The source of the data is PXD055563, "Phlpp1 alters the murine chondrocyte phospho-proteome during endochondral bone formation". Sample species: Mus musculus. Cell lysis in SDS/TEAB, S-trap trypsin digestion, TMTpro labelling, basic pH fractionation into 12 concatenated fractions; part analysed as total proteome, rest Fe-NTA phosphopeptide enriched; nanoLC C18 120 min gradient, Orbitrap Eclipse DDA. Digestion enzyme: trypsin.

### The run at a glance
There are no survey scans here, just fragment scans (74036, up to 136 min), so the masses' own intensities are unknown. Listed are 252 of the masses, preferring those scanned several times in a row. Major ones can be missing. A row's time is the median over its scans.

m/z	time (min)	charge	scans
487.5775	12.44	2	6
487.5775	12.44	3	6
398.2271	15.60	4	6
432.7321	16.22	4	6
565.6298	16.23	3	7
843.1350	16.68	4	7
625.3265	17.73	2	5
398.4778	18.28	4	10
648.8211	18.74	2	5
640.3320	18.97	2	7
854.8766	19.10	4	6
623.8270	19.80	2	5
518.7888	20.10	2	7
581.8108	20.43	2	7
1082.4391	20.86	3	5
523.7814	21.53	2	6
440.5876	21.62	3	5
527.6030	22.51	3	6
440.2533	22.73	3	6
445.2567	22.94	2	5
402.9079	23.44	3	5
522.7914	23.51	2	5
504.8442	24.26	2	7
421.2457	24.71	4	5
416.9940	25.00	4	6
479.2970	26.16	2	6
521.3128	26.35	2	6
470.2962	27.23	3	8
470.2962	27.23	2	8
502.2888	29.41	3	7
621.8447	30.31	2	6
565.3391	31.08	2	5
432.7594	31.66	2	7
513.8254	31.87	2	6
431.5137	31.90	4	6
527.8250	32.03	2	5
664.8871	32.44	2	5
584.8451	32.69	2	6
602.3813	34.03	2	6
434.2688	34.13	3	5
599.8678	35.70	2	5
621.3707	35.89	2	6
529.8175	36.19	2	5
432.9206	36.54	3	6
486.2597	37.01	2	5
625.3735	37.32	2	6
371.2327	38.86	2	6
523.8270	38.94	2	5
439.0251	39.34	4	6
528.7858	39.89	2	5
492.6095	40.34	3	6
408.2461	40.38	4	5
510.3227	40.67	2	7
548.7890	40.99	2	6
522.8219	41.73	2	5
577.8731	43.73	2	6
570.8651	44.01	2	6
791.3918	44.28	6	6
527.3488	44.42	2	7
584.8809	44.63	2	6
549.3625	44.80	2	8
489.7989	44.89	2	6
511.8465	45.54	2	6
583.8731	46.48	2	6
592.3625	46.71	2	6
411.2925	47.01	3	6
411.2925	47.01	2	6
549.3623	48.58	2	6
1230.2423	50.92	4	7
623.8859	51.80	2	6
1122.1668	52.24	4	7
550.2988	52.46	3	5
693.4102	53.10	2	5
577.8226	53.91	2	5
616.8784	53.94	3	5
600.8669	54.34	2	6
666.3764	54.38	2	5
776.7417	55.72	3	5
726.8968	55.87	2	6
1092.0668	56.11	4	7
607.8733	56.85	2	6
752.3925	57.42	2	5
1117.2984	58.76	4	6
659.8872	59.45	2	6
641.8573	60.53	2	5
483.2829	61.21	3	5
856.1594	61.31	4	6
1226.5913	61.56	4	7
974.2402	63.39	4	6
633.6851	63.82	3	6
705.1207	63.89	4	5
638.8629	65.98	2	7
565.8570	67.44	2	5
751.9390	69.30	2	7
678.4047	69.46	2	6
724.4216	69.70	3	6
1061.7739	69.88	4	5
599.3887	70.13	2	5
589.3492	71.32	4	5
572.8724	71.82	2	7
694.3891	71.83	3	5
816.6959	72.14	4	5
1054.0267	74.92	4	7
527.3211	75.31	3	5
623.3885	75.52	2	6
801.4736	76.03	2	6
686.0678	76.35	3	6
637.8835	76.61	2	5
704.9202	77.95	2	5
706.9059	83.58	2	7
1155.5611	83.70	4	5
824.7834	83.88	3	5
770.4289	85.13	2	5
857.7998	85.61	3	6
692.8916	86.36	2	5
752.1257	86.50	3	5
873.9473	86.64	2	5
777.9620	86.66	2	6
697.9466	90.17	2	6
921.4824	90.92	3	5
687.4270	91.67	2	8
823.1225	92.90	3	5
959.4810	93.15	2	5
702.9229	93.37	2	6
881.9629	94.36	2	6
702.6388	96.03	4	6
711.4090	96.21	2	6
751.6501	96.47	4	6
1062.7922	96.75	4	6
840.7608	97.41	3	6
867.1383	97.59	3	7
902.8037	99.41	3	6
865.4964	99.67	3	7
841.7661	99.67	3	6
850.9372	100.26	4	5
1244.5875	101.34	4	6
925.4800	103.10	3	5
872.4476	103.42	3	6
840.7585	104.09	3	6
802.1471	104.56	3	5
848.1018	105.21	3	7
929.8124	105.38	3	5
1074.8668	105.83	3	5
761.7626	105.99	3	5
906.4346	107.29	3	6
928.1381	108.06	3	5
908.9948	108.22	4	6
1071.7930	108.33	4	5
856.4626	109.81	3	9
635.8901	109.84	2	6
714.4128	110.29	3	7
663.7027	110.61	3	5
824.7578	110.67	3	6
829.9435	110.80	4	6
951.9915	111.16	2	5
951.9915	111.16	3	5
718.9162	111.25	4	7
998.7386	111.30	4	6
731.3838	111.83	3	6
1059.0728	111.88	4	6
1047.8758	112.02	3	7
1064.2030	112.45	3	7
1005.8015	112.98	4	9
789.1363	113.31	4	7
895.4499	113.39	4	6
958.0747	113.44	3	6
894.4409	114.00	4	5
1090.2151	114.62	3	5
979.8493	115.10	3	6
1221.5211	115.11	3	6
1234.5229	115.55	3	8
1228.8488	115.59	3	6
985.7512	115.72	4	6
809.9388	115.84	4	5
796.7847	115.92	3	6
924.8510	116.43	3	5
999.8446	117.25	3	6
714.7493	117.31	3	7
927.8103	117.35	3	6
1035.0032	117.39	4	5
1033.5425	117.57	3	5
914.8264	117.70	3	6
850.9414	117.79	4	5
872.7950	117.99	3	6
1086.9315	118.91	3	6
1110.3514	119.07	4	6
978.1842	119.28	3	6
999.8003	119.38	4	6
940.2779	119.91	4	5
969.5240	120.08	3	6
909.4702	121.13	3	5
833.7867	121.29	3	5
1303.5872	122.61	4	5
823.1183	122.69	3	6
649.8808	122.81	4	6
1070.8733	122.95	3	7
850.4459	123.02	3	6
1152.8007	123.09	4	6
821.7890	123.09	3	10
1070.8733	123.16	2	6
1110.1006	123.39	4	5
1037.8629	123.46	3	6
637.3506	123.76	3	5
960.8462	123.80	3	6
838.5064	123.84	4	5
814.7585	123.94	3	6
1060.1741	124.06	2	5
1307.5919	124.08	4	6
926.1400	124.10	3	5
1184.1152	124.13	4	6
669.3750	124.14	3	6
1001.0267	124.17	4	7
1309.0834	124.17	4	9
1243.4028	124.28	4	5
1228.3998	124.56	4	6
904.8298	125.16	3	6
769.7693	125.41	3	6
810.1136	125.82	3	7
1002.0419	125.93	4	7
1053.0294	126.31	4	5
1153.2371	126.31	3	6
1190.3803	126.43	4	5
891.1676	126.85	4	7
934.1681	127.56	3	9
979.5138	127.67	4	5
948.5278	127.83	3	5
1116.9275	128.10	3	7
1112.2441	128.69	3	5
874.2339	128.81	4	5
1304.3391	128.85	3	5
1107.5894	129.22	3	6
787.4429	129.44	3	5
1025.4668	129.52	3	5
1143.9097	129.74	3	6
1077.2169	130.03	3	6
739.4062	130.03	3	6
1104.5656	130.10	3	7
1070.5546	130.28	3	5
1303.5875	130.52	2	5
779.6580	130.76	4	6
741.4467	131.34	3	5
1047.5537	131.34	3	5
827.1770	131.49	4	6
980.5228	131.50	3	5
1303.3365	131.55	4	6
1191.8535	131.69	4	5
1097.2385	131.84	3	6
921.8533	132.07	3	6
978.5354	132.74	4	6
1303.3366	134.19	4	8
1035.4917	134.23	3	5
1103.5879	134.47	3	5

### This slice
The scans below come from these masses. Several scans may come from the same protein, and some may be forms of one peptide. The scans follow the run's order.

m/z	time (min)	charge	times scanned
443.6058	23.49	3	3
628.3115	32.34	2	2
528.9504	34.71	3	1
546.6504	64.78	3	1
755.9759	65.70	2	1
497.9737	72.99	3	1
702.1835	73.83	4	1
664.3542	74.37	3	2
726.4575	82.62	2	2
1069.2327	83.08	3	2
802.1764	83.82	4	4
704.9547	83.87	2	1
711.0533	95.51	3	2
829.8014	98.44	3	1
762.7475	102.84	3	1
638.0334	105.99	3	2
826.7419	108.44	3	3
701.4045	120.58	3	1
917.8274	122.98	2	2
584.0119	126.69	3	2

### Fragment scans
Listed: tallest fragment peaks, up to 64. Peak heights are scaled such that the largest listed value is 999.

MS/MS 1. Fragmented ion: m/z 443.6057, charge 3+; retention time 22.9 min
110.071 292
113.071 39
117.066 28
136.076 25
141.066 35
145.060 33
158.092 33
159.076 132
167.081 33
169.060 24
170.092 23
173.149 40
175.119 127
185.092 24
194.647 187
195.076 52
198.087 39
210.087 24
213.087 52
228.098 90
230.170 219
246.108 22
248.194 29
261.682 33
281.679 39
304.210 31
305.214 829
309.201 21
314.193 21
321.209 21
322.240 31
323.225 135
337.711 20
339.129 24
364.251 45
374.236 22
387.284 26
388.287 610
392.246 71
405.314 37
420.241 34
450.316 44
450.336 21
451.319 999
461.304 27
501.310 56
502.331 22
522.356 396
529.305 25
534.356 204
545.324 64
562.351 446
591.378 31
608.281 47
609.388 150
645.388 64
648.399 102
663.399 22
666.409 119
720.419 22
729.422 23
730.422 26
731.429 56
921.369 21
Ion assignments: y1 = 451.319, whole tag = 305.214, b2 = 562.351, y2 = 522.356, a2 = 534.356, y3 = 609.388, int. TG = 159.076, y4 = 666.409, y4-18 = 648.399, int. TGS-18 = 228.098, b2-17 = 545.324, b3-18 = 645.388, b2^2+ = 281.679, a1 = 405.314, int. TG-18 = 141.066, int. GS = 145.060, y2^2+ = 261.682, y3-18 = 591.378, int. GS-28 = 117.066, int. TGS = 246.108, b4 = 720.419, b3 = 663.399
Likeliest peptide: K[TMTpro]ETGSAK[TMTpro] (confidence 60%); or [TMTpro]-KETGSAK[TMTpro] (confidence 5%)
Positional isomers that this scan does not fully resolve.
From: DNA mismatch repair protein Msh6 (Msh6, P54276), if the peptide is right

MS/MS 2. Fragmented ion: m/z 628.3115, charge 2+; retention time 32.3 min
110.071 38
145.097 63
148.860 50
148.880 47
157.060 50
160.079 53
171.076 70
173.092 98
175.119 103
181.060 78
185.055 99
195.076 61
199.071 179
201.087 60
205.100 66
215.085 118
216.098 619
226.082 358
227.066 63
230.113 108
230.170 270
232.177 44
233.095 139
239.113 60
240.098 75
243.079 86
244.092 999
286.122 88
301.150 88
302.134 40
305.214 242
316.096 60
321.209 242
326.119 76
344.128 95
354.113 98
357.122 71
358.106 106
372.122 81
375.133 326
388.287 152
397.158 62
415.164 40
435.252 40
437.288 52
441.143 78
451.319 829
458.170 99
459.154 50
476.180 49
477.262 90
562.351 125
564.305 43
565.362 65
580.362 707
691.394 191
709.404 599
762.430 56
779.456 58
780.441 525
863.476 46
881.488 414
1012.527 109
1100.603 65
Ion assignments: b2 = 244.092, y1 = 451.319, y2 = 580.362, a2 = 216.098, y3 = 709.404, y4 = 780.441, y5 = 881.488, b2-18 = 226.082, b3 = 375.133, whole tag = 305.214, y3-18 = 691.394, int. MT = 233.095, y2-18 = 562.351, int. MT-18 = 215.085, y6 = 1012.527, b3-17 = 358.106, b4-18 = 458.170, int. TA = 173.092, b3-18 = 357.122, int. MT-28 = 205.100, b2-17 = 227.066, int. TA-28 = 145.097, int. AE = 201.087, y4-18 = 762.430, b4-17 = 459.154, b4 = 476.180, y5-18 = 863.476, int. TAE = 302.134
Likeliest peptide: NEMTAEEK[TMTpro] (confidence 99%)
From: FACT complex subunit SPT16 (Supt16h, Q920B9)

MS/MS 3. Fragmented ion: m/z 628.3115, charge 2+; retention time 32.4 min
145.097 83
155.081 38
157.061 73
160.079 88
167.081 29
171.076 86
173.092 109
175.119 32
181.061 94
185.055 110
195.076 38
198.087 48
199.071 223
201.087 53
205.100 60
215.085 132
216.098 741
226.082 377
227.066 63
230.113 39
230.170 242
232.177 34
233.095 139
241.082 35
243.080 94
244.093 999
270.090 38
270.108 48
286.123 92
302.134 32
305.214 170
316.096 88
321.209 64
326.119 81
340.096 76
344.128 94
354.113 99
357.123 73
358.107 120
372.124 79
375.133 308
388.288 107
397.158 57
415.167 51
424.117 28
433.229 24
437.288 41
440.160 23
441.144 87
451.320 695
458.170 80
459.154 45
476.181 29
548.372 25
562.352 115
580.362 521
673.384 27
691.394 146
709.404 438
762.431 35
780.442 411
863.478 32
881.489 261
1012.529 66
Same precursor as scan 2 and at about the same time. Shared peaks include that scan's b3, b4, y1, y2, y3, y4, y5 and y6.
Ion assignments: b2 = 244.093, a2 = 216.098, y1 = 451.320, y2 = 580.362, y3 = 709.404, y4 = 780.442, b2-18 = 226.082, b3 = 375.133, y5 = 881.489, whole tag = 305.214, y3-18 = 691.394, int. MT = 233.095, int. MT-18 = 215.085, b3-17 = 358.107, y2-18 = 562.352, int. TA = 173.092, int. TA-28 = 145.097, b4-18 = 458.170, b3-18 = 357.123, y6 = 1012.529, b2-17 = 227.066, int. MT-28 = 205.100, int. AE = 201.087, b4-17 = 459.154, int. TA-18 = 155.081, y4-18 = 762.431, int. TAE = 302.134, y5-18 = 863.478, b4 = 476.181
Likeliest peptide: NEMTAEEK[TMTpro] (confidence 99%)
From: FACT complex subunit SPT16 (Supt16h, Q920B9)

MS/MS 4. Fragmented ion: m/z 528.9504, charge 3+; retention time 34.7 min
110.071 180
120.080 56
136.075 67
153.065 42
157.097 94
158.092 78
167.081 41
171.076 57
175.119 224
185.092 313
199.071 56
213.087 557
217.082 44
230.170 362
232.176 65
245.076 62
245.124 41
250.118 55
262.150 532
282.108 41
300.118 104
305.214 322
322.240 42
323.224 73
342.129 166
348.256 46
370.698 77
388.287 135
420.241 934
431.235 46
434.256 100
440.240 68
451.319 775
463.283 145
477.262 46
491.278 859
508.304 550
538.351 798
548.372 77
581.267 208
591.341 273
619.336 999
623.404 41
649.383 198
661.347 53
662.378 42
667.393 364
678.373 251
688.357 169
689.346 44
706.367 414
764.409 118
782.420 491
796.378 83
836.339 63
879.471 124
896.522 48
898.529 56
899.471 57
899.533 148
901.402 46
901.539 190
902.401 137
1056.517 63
Ion assignments: b3 = 619.336, b1 = 420.241, b2 = 491.278, y2 = 538.351, y1 = 451.319, int. PD = 213.087, y4 = 782.420, b4 = 706.367, y3 = 667.393, whole tag = 305.214, int. SP = 185.092, a3 = 591.341, a4 = 678.373, y3-18 = 649.383, b4-18 = 688.357, int. PDE = 342.129, a2 = 463.283, y5 = 879.471, y4-18 = 764.409, int. SPD = 300.118, int. SP-28 = 157.097, y5^2+ = 440.240, int. DE = 245.076, int. ES-18 = 199.071, y5-18^2+ = 431.235, int. ES = 217.082, b4-17 = 689.346, int. SP-18 = 167.081, int. SPD-18 = 282.108
Likeliest peptide: [TMTpro]-DAQSPDESK[TMTpro] (confidence 99%)
From: Sister chromatid cohesion protein PDS5 homolog A (Pds5a, Q6A026)

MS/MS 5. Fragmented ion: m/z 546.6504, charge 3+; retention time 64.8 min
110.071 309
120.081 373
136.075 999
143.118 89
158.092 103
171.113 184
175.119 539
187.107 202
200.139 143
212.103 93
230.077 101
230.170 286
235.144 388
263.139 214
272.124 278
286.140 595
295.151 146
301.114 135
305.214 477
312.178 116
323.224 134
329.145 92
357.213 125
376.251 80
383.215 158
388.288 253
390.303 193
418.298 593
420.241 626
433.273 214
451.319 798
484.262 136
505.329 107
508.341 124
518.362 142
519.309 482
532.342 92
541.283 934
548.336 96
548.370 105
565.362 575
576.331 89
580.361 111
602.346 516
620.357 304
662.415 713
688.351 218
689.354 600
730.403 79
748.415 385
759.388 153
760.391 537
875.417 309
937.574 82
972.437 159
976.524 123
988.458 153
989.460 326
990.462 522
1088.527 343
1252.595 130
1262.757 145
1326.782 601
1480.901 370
Ion assignments: y1 = 451.319, y3 = 662.415, b1 = 420.241, y2 = 565.362, b3-18 = 602.346, b2 = 519.309, whole tag = 305.214, b4 = 748.415, b3 = 620.357, b6 = 976.524, y2-17 = 548.336, b4-18 = 730.403
Likeliest peptide: [TMTpro]-DVTQLDPNK[TMTpro] (confidence 99%)
From: FAS-associated factor 1 (Faf1, P54731)

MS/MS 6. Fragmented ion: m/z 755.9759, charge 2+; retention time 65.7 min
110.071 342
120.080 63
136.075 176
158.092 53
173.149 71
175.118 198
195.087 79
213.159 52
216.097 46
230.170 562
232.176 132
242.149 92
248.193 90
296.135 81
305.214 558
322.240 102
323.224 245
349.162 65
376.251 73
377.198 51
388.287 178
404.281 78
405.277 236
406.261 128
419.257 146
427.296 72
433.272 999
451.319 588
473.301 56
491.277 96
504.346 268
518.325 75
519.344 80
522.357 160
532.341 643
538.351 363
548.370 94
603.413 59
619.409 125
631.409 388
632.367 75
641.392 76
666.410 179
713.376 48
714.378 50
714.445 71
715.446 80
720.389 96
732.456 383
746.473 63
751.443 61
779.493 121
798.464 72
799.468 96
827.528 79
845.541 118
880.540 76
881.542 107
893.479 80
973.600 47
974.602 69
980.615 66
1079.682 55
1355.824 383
Ion assignments: b1 = 433.272, b2 = 532.341, y1 = 451.319, whole tag = 305.214, b3 = 631.409, b4 = 732.456, y2 = 538.351, a2 = 504.346, a1 = 405.277, y3 = 666.410, y4 = 779.493, b5 = 845.541, int. LQ = 242.149, b5-18 = 827.528, y5 = 880.540, b4-18 = 714.445, a3 = 603.413, b6 = 973.600, int. QS = 216.097
Likeliest peptide: [TMTpro]-QVVTLQSK[TMTpro] (confidence 99%)
From: DNA mismatch repair protein Msh6 (Msh6, P54276)

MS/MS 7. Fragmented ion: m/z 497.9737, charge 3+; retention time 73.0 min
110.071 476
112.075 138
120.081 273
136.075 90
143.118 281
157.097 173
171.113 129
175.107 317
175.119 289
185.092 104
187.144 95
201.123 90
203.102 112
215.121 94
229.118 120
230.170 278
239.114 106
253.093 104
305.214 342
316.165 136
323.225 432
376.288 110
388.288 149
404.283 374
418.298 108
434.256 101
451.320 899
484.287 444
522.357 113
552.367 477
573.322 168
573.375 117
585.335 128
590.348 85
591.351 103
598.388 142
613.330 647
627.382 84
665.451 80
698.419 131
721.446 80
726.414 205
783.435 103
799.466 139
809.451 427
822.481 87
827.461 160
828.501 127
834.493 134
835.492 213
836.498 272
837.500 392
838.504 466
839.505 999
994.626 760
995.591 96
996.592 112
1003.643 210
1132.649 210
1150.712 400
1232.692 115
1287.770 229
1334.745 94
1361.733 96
Ion assignments: y1 = 451.320, b5 = 613.330, y2 = 552.367, b4 = 484.287, b7-18 = 809.451, whole tag = 305.214, b2-17^2+ = 120.081, b6 = 726.414, b7 = 827.461, a7 = 799.466, a6 = 698.419, a5 = 585.335, y3 = 665.451
Likeliest peptide: RVLDELTLTK[TMTpro] (confidence 99%)
From: Keratin, type I cytoskeletal 10 (KRT10, P13645, Homo sapiens) (or a close relative), a common contaminant

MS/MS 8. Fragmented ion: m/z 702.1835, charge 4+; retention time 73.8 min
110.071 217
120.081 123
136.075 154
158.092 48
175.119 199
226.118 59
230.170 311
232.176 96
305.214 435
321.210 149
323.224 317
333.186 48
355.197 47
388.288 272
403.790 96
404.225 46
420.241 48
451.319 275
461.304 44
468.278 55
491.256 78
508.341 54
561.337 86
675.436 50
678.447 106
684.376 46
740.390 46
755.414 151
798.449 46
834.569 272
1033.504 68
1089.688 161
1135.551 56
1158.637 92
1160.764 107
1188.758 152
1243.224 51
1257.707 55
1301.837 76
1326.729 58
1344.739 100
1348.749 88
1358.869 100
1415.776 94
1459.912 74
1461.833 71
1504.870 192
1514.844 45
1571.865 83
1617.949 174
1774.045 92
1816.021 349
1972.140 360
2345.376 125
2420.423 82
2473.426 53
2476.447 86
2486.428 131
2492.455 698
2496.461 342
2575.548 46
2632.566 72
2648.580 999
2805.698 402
Ion assignments: whole tag = 305.214, parent = 2805.698, y17 = 1972.140, b2 = 834.569, y1 = 175.119, y12 = 1504.870, y13 = 1617.949, b5 = 1089.688, b6 = 1188.758, a6 = 1160.764, b8 = 1358.869, y15 = 1774.045, y5 = 491.256, b7 = 1301.837, b9 = 1459.912, int. PTGVL = 468.278, y3 = 333.186, y1-17 = 158.092, int. PTGV = 355.197, y4 = 404.225
Likeliest peptide: [TMTpro]-PK[TMTpro]PTGVLGTVNK[TMTpro]PLSATGR (confidence 99%)
From: Sister chromatid cohesion protein PDS5 homolog A (Pds5a, Q6A026)

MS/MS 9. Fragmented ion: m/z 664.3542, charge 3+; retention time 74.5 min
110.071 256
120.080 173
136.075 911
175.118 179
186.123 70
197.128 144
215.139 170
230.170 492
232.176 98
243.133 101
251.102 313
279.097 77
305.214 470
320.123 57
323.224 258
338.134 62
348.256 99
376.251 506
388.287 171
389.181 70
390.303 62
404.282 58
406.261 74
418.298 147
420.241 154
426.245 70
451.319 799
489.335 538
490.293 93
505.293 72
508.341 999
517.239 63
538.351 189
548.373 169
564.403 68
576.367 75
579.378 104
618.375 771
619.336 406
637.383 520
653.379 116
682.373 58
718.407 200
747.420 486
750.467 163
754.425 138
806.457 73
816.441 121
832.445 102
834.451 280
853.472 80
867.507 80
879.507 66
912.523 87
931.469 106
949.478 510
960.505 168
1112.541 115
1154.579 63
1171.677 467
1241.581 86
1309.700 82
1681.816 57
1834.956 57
Ion assignments: y2 = 508.341, imm. Y = 136.075, y1 = 451.319, b3 = 618.375, b2 = 489.335, y3 = 637.383, b6 = 949.478, b1 = 376.251, b4 = 747.420, whole tag = 305.214, int. N[Deamidated]Y-28 = 251.102, b5 = 834.451, int. LE-28 = 215.139, y4 = 750.467, b5-18 = 816.441, b7 = 1112.541, b6-18 = 931.469, int. LE = 243.133, a1 = 348.256, b8 = 1241.581, int. N[Deamidated]Y = 279.097, a5 = 806.457, y5 = 879.507
Likeliest peptide: [TMTpro]-ALEESN[Deamidated]YELEGK[TMTpro] (confidence 99%)
From: Keratin, type I cytoskeletal 10 (KRT10, P13645, Homo sapiens) (or a close relative), a common contaminant

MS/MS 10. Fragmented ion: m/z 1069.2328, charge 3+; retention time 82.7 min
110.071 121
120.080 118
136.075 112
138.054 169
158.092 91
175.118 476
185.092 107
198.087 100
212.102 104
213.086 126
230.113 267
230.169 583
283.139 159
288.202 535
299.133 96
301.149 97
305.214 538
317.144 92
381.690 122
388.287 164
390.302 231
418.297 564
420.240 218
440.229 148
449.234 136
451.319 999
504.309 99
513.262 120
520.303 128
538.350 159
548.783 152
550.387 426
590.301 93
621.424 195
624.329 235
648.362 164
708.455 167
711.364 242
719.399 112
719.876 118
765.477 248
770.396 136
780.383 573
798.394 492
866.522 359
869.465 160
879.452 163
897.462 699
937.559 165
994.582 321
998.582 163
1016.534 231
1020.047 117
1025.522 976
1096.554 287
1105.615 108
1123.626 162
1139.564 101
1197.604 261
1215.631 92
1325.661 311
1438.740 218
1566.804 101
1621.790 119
Ion assignments: y1 = 451.319, b7 = 1025.522, b6 = 897.462, b5-18 = 780.383, whole tag = 305.214, b5 = 798.394, y2 = 550.387, y6 = 866.522, y8 = 994.582, b10 = 1325.661, b8 = 1096.554, int. TQ = 230.113, b9 = 1197.604, y5 = 765.477, b4 = 711.364, b3 = 624.329, b11 = 1438.740, b1 = 420.240, y3 = 621.424, y4 = 708.455, y7 = 937.559, b6-18 = 879.452, y9 = 1123.626, a6 = 869.465, int. QAT-18 = 283.139, a5 = 770.396, imm. F = 120.080, y12^2+ = 719.399, y9-18 = 1105.615, int. TQ-18 = 212.102, b12 = 1566.804, int. QAT = 301.149, int. TQS-18 = 299.133, int. TQS = 317.144
Likeliest peptide: [TMTpro]-N[Deamidated]GFSSVQATQLQTTQSVEGATGSAVK[TMTpro] (confidence 99%)
From: Ubiquitin-associated protein 2-like (Ubap2l, Q80X50)

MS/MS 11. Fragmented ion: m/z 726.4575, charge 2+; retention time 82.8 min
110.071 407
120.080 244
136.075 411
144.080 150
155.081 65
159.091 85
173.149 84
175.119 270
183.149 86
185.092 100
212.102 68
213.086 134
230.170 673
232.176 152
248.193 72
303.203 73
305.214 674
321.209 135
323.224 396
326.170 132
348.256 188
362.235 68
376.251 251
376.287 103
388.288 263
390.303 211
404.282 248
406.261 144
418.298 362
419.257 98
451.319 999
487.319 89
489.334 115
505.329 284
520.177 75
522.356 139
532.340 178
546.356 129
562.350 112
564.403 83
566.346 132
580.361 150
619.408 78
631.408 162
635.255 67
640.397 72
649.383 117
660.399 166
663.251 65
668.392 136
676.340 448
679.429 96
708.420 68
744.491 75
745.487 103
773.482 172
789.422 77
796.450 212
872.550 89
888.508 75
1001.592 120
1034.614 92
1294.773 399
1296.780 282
Ion assignments: y1 = 451.319, whole tag = 305.214, b1 = 418.298, a1 = 390.303, b4 = 773.482, b3 = 660.399, y2 = 580.361, b2 = 546.356, b6 = 1001.592, y2-18 = 562.350, a4 = 745.487, y3 = 679.429, y6 = 1034.614, b5 = 872.550
Likeliest peptide: [TMTpro]-LQNLVEK[TMTpro] (confidence 99%)
From: TATA-box binding protein associated factor 4 (Taf4, E9QAP7)

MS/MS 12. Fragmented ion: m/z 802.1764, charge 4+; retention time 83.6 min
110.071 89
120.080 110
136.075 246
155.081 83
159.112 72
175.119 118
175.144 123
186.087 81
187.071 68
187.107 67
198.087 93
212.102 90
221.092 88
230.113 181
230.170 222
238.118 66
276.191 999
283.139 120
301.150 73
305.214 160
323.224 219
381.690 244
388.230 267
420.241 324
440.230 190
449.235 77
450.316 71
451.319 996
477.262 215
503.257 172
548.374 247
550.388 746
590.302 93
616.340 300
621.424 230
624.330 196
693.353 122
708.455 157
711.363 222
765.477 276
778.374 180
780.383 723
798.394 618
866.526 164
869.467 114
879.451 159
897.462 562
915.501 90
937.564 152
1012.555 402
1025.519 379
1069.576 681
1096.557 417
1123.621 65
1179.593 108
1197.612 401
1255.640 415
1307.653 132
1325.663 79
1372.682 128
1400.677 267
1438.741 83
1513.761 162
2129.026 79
The same neutral mass as scan 10, in a different charge state. The peaks in common include scan 10's y1, y2, y3, y4, y5, y6, y7 and y9.
Ion assignments: y1 = 451.319, y2 = 550.388, b5-18 = 780.383, b5 = 798.394, b6 = 897.462, b8 = 1096.557, b9 = 1197.612, b7 = 1025.519, b1 = 420.241, y5 = 765.477, y3 = 621.424, b4 = 711.363, b2 = 477.262, b3 = 624.330, int. TQ = 230.113, y6 = 866.526, whole tag = 305.214, b6-18 = 879.451, y4 = 708.455, y7 = 937.564, b10-18 = 1307.653, b4-18 = 693.353, int. QAT-18 = 283.139, a6 = 869.467, imm. F = 120.080, b9-18 = 1179.593, int. TQ-18 = 212.102, b11 = 1438.741, b10 = 1325.663, int. QAT = 301.150, int. SV-28 = 159.112, int. EG = 187.071, int. SV = 187.107, y9 = 1123.621
Likeliest peptide: [TMTpro]-N[Deamidated]GFSSVQATQLQTTQSVEGATGSAVK[TMTpro] (confidence 99%)
From: Ubiquitin-associated protein 2-like (Ubap2l, Q80X50)

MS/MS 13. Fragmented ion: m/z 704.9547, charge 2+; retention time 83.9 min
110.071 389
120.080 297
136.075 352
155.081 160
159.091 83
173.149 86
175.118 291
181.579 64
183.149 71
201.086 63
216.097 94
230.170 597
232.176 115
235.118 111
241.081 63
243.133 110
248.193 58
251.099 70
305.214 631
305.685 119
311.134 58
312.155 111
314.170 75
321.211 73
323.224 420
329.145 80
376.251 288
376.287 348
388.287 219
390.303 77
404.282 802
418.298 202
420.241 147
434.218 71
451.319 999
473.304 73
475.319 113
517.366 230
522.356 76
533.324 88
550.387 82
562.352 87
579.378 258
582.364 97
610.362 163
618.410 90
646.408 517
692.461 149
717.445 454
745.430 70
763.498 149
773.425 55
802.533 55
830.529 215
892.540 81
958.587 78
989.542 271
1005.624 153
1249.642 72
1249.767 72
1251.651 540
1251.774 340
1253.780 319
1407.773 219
Ion assignments: y1 = 451.319, b1 = 404.282, whole tag = 305.214, b3 = 646.408, b4 = 717.445, a1 = 376.287, y2 = 579.378, b2 = 517.366, b5 = 830.529, y6 = 1005.624, y3 = 692.461, y4 = 763.498, a3 = 618.410, y2-17 = 562.352, y5 = 892.540, b6 = 958.587, int. LEA = 314.170, a5 = 802.533
Likeliest peptide: [TMTpro]-VLEAIQK[TMTpro] (confidence 99%)
From: Paired amphipathic helix protein Sin3a (Sin3a, Q60520)

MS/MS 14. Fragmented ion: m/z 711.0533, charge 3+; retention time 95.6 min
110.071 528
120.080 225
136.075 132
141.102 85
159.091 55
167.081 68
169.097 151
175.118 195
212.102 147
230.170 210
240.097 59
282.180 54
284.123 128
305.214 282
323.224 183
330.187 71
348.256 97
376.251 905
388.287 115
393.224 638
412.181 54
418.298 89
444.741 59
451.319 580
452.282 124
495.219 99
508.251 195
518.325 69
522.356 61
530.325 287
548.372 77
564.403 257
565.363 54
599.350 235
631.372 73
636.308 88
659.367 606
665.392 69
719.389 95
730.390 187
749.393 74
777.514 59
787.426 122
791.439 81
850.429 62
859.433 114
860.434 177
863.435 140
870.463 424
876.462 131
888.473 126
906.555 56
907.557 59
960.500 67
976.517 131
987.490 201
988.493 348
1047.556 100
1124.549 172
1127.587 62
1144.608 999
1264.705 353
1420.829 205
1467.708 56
Ion assignments: y10 = 1144.608, b1 = 376.251, y3 = 393.224, b4 = 659.367, b6-18 = 870.463, b3 = 530.325, whole tag = 305.214, imm. F = 120.080, y1 = 175.118, y4 = 508.251, int. PA = 169.097, y7 = 863.435, y8 = 976.517, int. PGE = 284.123, b6 = 888.473, b5 = 787.426, y9 = 1047.556, a1 = 348.256, y5 = 636.308, int. PA-28 = 141.102, y6 = 749.393, a4 = 631.372, y10-17 = 1127.587, int. PAL = 282.180, int. PGEQ = 412.181
Likeliest peptide: [TMTpro]-APGEQTVPALNLQN[Deamidated]AFR (confidence 99%)
From: FACT complex subunit SPT16 (Supt16h, Q920B9)

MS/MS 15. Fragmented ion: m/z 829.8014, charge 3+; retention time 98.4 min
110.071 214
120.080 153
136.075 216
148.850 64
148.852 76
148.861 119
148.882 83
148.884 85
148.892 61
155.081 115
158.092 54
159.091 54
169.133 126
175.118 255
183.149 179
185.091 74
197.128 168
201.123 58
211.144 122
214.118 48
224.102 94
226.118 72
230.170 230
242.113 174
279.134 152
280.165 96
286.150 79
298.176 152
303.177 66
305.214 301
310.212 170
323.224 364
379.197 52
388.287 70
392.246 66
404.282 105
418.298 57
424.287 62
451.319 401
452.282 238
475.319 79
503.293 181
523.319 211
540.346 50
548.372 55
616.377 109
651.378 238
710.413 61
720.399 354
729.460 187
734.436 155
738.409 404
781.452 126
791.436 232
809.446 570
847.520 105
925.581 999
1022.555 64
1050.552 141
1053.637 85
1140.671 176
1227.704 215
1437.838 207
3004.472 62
Ion assignments: y8 = 925.581, b5 = 809.446, b4 = 738.409, b4-18 = 720.399, whole tag = 305.214, y1 = 175.118, b1 = 452.282, b3 = 651.378, y11 = 1227.704, b2 = 523.319, y13 = 1437.838, y6 = 729.460, y4 = 503.293, int. PL-28 = 183.149, y10 = 1140.671, int. PGS = 242.113, int. PVL = 310.212, int. PV = 197.128, imm. F = 120.080, int. SPL = 298.176, b8 = 1050.552, a5 = 781.452, int. PV-28 = 169.133, int. PL = 211.144, int. PG = 155.081, y5 = 616.377, int. SPL-18 = 280.165, int. PGS-18 = 224.102, y9 = 1053.637, y2-17 = 286.150, int. SP = 185.091, int. QP = 226.118, y2 = 303.177, a8 = 1022.555, a1 = 424.287, y13-18^2+ = 710.413, int. LS = 201.123, y1-17 = 158.092
Likeliest peptide: [TMTpro]-FAQSAPGSPLSSQPVLITVQR (confidence 99%)
From: Forkhead box protein K2 (Foxk2, Q3UCQ1)

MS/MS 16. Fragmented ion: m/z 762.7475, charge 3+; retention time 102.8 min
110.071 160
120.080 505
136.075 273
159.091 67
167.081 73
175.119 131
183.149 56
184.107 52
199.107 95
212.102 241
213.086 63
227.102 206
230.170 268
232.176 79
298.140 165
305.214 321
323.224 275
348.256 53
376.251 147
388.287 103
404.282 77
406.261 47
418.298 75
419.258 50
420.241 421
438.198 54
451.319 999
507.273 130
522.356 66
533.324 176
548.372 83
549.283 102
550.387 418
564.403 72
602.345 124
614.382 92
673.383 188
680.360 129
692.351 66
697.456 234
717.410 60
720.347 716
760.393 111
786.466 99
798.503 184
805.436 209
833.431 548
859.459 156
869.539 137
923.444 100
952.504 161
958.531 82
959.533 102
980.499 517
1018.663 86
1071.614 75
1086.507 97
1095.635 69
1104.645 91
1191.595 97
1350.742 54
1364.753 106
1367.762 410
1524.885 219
Ion assignments: y1 = 451.319, b4 = 720.347, b5 = 833.431, b6 = 980.499, imm. F = 120.080, b1 = 420.241, y2 = 550.387, whole tag = 305.214, int. PN = 212.102, y3 = 697.456, a5 = 805.436, int. PE = 227.102, y4 = 798.503, int. PEA = 298.140, a6 = 952.504, y5 = 869.539, b2 = 549.283, b8 = 1191.595, int. PE-28 = 199.107, y7 = 1095.635, a4 = 692.351, int. PNPE = 438.198, int. PN-28 = 184.107
Likeliest peptide: [TMTpro]-N[Deamidated]EGNIFPNPEATFVK[TMTpro] (confidence 98%)
From: FACT complex subunit SPT16 (Supt16h, Q920B9)

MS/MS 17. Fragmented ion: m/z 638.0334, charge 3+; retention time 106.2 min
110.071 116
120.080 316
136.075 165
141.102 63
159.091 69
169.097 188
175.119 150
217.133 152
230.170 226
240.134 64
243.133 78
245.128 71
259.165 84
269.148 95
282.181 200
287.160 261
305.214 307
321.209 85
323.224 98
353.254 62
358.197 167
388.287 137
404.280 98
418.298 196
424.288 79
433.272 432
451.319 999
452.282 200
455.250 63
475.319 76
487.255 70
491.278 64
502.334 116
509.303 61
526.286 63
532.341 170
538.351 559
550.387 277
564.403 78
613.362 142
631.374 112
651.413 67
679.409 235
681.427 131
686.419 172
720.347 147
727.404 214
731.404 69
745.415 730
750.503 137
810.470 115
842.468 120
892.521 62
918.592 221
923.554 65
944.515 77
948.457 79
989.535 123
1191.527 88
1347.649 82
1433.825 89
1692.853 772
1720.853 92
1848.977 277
Ion assignments: y1 = 451.319, b4 = 745.415, b1 = 433.272, imm. F = 120.080, whole tag = 305.214, y2 = 550.387, b4-18 = 727.404, b3-18 = 613.362, y3 = 681.427, b6 = 989.535, b5 = 842.468, a2 = 502.334, y4 = 810.470, b3 = 631.374, int. PFLE = 487.255, y10-18^2+ = 731.404, y5 = 923.554
Likeliest peptide: [TMTpro]-QPTNPFLEMVK[TMTpro] (confidence 99%)
From: Sister chromatid cohesion protein PDS5 homolog A (Pds5a, Q6A026)

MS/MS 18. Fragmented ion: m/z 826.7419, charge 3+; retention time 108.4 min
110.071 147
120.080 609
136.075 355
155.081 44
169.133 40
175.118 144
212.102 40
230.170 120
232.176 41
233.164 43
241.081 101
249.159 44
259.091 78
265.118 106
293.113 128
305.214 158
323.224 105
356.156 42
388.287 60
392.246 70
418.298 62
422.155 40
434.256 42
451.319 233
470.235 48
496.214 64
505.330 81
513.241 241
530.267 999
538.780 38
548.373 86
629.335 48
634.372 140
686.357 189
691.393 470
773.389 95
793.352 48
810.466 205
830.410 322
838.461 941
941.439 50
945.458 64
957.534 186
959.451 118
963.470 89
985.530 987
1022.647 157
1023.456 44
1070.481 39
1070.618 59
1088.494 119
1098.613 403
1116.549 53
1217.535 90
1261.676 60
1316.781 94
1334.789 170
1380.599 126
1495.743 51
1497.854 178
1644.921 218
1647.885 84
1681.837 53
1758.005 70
Ion assignments: y5 = 530.267, b6 = 985.530, b5 = 838.461, imm. F = 120.080, b4 = 691.393, b7 = 1098.613, imm. Y = 136.075, y9 = 830.410, y5-17 = 513.241, a5 = 810.466, y7 = 686.357, a6 = 957.534, whole tag = 305.214, y1 = 175.118, b3 = 634.372, int. YE = 293.113, y13 = 1380.599, y11 = 1088.494, y10 = 959.451, int. YE-28 = 265.118, int. EE-18 = 241.081, y8 = 773.389, y12 = 1217.535, b2 = 505.330, int. EE = 259.091, b1 = 392.246, b8 = 1261.676, a7 = 1070.618, y10-18 = 941.439, y6 = 629.335, int. PG = 155.081, int. PGSN = 356.156, int. YEE = 422.155, y11-18 = 1070.481
Likeliest peptide: [TMTpro]-SLEGFFIYEEEGSGVPGSNR (confidence 99%)
From: Raftlin-2 (Rftn2, Q8CHX7)

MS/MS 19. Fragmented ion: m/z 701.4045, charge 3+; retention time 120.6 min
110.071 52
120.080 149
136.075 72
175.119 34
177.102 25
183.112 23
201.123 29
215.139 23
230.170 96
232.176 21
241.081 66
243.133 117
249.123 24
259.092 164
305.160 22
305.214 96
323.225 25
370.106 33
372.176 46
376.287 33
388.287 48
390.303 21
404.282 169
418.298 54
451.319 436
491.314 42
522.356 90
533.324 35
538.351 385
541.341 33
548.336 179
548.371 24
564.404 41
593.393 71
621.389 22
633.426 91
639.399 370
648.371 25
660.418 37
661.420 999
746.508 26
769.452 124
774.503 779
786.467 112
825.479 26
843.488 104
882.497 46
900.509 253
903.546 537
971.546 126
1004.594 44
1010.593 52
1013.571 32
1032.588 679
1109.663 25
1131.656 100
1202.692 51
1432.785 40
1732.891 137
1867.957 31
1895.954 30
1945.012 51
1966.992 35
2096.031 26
Ion assignments: b4 = 661.420, b5 = 774.503, b7 = 1032.588, b6 = 903.546, y1 = 451.319, y2 = 538.351, y3 = 639.399, y6 = 900.509, b3 = 548.336, b1 = 404.282, int. EE = 259.092, imm. F = 120.080, y7 = 971.546, int. LE = 243.133, y4 = 786.467, y5 = 843.488, b8 = 1131.656, whole tag = 305.214, a4 = 633.426, int. EE-18 = 241.081, b9 = 1202.692, int. LEE = 372.176, y6-18 = 882.497, a7 = 1004.594, b2 = 491.314, a1 = 376.287, y5-18 = 825.479, a5 = 746.508, int. FT = 249.123, int. LE-28 = 215.139, y3-18 = 621.389
Likeliest peptide: [TMTpro]-VSGLLEEVAGGFTSK[TMTpro] (confidence 99%)
From: DNA mismatch repair protein Msh6 (Msh6, P54276)

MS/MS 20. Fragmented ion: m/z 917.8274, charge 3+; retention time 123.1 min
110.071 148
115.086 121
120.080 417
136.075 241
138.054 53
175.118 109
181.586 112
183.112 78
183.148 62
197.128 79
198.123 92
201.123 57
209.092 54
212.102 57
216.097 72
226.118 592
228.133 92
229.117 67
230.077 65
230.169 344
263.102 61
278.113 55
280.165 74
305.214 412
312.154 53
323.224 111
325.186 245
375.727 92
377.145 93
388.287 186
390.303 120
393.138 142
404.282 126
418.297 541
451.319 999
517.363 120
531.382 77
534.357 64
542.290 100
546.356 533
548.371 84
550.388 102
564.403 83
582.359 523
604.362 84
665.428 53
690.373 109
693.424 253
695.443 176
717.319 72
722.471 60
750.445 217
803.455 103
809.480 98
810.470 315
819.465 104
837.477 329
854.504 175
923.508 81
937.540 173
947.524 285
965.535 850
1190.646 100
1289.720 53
Ion assignments: y1 = 451.319, b6 = 965.535, int. QP = 226.118, b1 = 418.297, b2 = 546.356, y2 = 582.359, imm. F = 120.080, whole tag = 305.214, b5 = 837.477, y4 = 810.470, b6-18 = 947.524, b3 = 693.424, int. PQV = 325.186, imm. Y = 136.075, b4 = 750.445, y3 = 695.443, a6 = 937.540, int. YND = 393.138, a1 = 390.303, b5-18 = 819.465, b8 = 1190.646, a5 = 809.480, int. NDF = 377.145, int. QP-28 = 198.123, int. QV = 228.133, int. SQ = 216.097, int. PQVYND = 717.319, int. LD = 229.117, int. ND = 230.077, int. DF = 263.102, int. LD-28 = 201.123, int. YN = 278.113, a3 = 665.428, b9 = 1289.720
Likeliest peptide: [TMTpro]-LQFGSQPQVYNDFLDIMK[TMTpro] (confidence 99%)
From: Paired amphipathic helix protein Sin3a (Sin3a, Q60520)

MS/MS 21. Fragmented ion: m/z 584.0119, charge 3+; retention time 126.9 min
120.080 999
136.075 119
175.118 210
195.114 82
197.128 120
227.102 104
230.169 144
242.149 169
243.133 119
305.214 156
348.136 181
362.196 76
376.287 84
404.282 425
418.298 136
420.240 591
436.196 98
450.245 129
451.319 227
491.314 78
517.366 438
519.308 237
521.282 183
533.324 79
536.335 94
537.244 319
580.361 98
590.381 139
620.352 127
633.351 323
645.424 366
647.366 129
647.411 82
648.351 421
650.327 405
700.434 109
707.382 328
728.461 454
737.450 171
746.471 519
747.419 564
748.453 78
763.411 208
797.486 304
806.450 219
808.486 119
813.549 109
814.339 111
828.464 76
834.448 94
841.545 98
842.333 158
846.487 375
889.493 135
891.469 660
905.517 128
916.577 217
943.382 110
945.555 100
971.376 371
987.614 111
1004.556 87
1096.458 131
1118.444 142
Ion assignments: y8 = 891.469, b4 = 746.471, b4-18 = 728.461, b2 = 517.366, b1 = 404.282, y5 = 650.327, b3 = 645.424, y4 = 537.244, b6 = 916.577, y1 = 175.118, y6 = 763.411, int. LGA = 242.149, whole tag = 305.214, b7 = 987.614, b5-18 = 841.545, y3 = 436.196, y7 = 834.448, y9 = 1004.556, a1 = 376.287
Likeliest peptide: [TMTpro]-VLQTLGALLTTC[Carbamidomethyl]R (confidence 99%)
From: Nucleotide exchange factor SIL1 (Sil1, Q9EPK6)

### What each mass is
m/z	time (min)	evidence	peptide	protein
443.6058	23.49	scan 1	K[TMTpro]ETGSAK[TMTpro] (uncertain)	Msh6, if the peptide is right
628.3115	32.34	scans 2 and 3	NEMTAEEK[TMTpro]	Supt16h
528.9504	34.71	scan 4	[TMTpro]-DAQSPDESK[TMTpro]	Pds5a
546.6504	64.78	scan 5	[TMTpro]-DVTQLDPNK[TMTpro]	Faf1
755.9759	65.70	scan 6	[TMTpro]-QVVTLQSK[TMTpro]	Msh6
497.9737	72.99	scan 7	RVLDELTLTK[TMTpro]	KRT10 of Homo sapiens (or a close relative), a contaminant
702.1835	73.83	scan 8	[TMTpro]-PK[TMTpro]PTGVLGTVNK[TMTpro]PLSATGR	Pds5a
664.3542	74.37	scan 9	[TMTpro]-ALEESN[Deamidated]YELEGK[TMTpro]	KRT10 of Homo sapiens (or a close relative), a contaminant
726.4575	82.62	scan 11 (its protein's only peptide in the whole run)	[TMTpro]-LQNLVEK[TMTpro]	Taf4 (rests on one peptide)
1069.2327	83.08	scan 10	[TMTpro]-N[Deamidated]GFSSVQATQLQTTQSVEGATGSAVK[TMTpro]	Ubap2l
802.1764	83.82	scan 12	[TMTpro]-N[Deamidated]GFSSVQATQLQTTQSVEGATGSAVK[TMTpro]	Ubap2l
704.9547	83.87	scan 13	[TMTpro]-VLEAIQK[TMTpro]	Sin3a
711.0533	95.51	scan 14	[TMTpro]-APGEQTVPALNLQN[Deamidated]AFR	Supt16h
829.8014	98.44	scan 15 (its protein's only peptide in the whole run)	[TMTpro]-FAQSAPGSPLSSQPVLITVQR	Foxk2 (rests on one peptide)
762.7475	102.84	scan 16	[TMTpro]-N[Deamidated]EGNIFPNPEATFVK[TMTpro]	Supt16h
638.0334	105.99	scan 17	[TMTpro]-QPTNPFLEMVK[TMTpro]	Pds5a
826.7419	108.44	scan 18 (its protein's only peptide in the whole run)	[TMTpro]-SLEGFFIYEEEGSGVPGSNR	Rftn2 (rests on one peptide)
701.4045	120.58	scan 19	[TMTpro]-VSGLLEEVAGGFTSK[TMTpro]	Msh6
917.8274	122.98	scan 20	[TMTpro]-LQFGSQPQVYNDFLDIMK[TMTpro]	Sin3a
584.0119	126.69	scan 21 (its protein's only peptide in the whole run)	[TMTpro]-VLQTLGALLTTC[Carbamidomethyl]R	Sil1 (rests on one peptide)

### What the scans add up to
- Scans 2, 3, 14 and 16: 3 peptides of FACT complex subunit SPT16 (Supt16h, Q920B9). These scans cover residues 466-473, 582-596 and 607-623 of its 1047 residues.
- Scans 4, 8 and 17: 3 peptides of Sister chromatid cohesion protein PDS5 homolog A (Pds5a, Q6A026). These scans cover residues 601-611, 1061-1069 and 1134-1152 of its 1332 residues.
- Scans 6 and 19: 2 peptides of DNA mismatch repair protein Msh6 (Msh6, P54276). These scans cover residues 868-882 and 886-893 of its 1358 residues. Scan 1 may belong here too.
- Scans 7 and 9: 2 peptides of Keratin, type I cytoskeletal 10 (KRT10, P13645, Homo sapiens), a common contaminant. These scans cover residues 166-177 and 257-266 of its 584 residues.
- Scans 13 and 20: 2 peptides of Paired amphipathic helix protein Sin3a (Sin3a, Q60520). These scans cover residues 135-152 and 633-639 of its 1274 residues.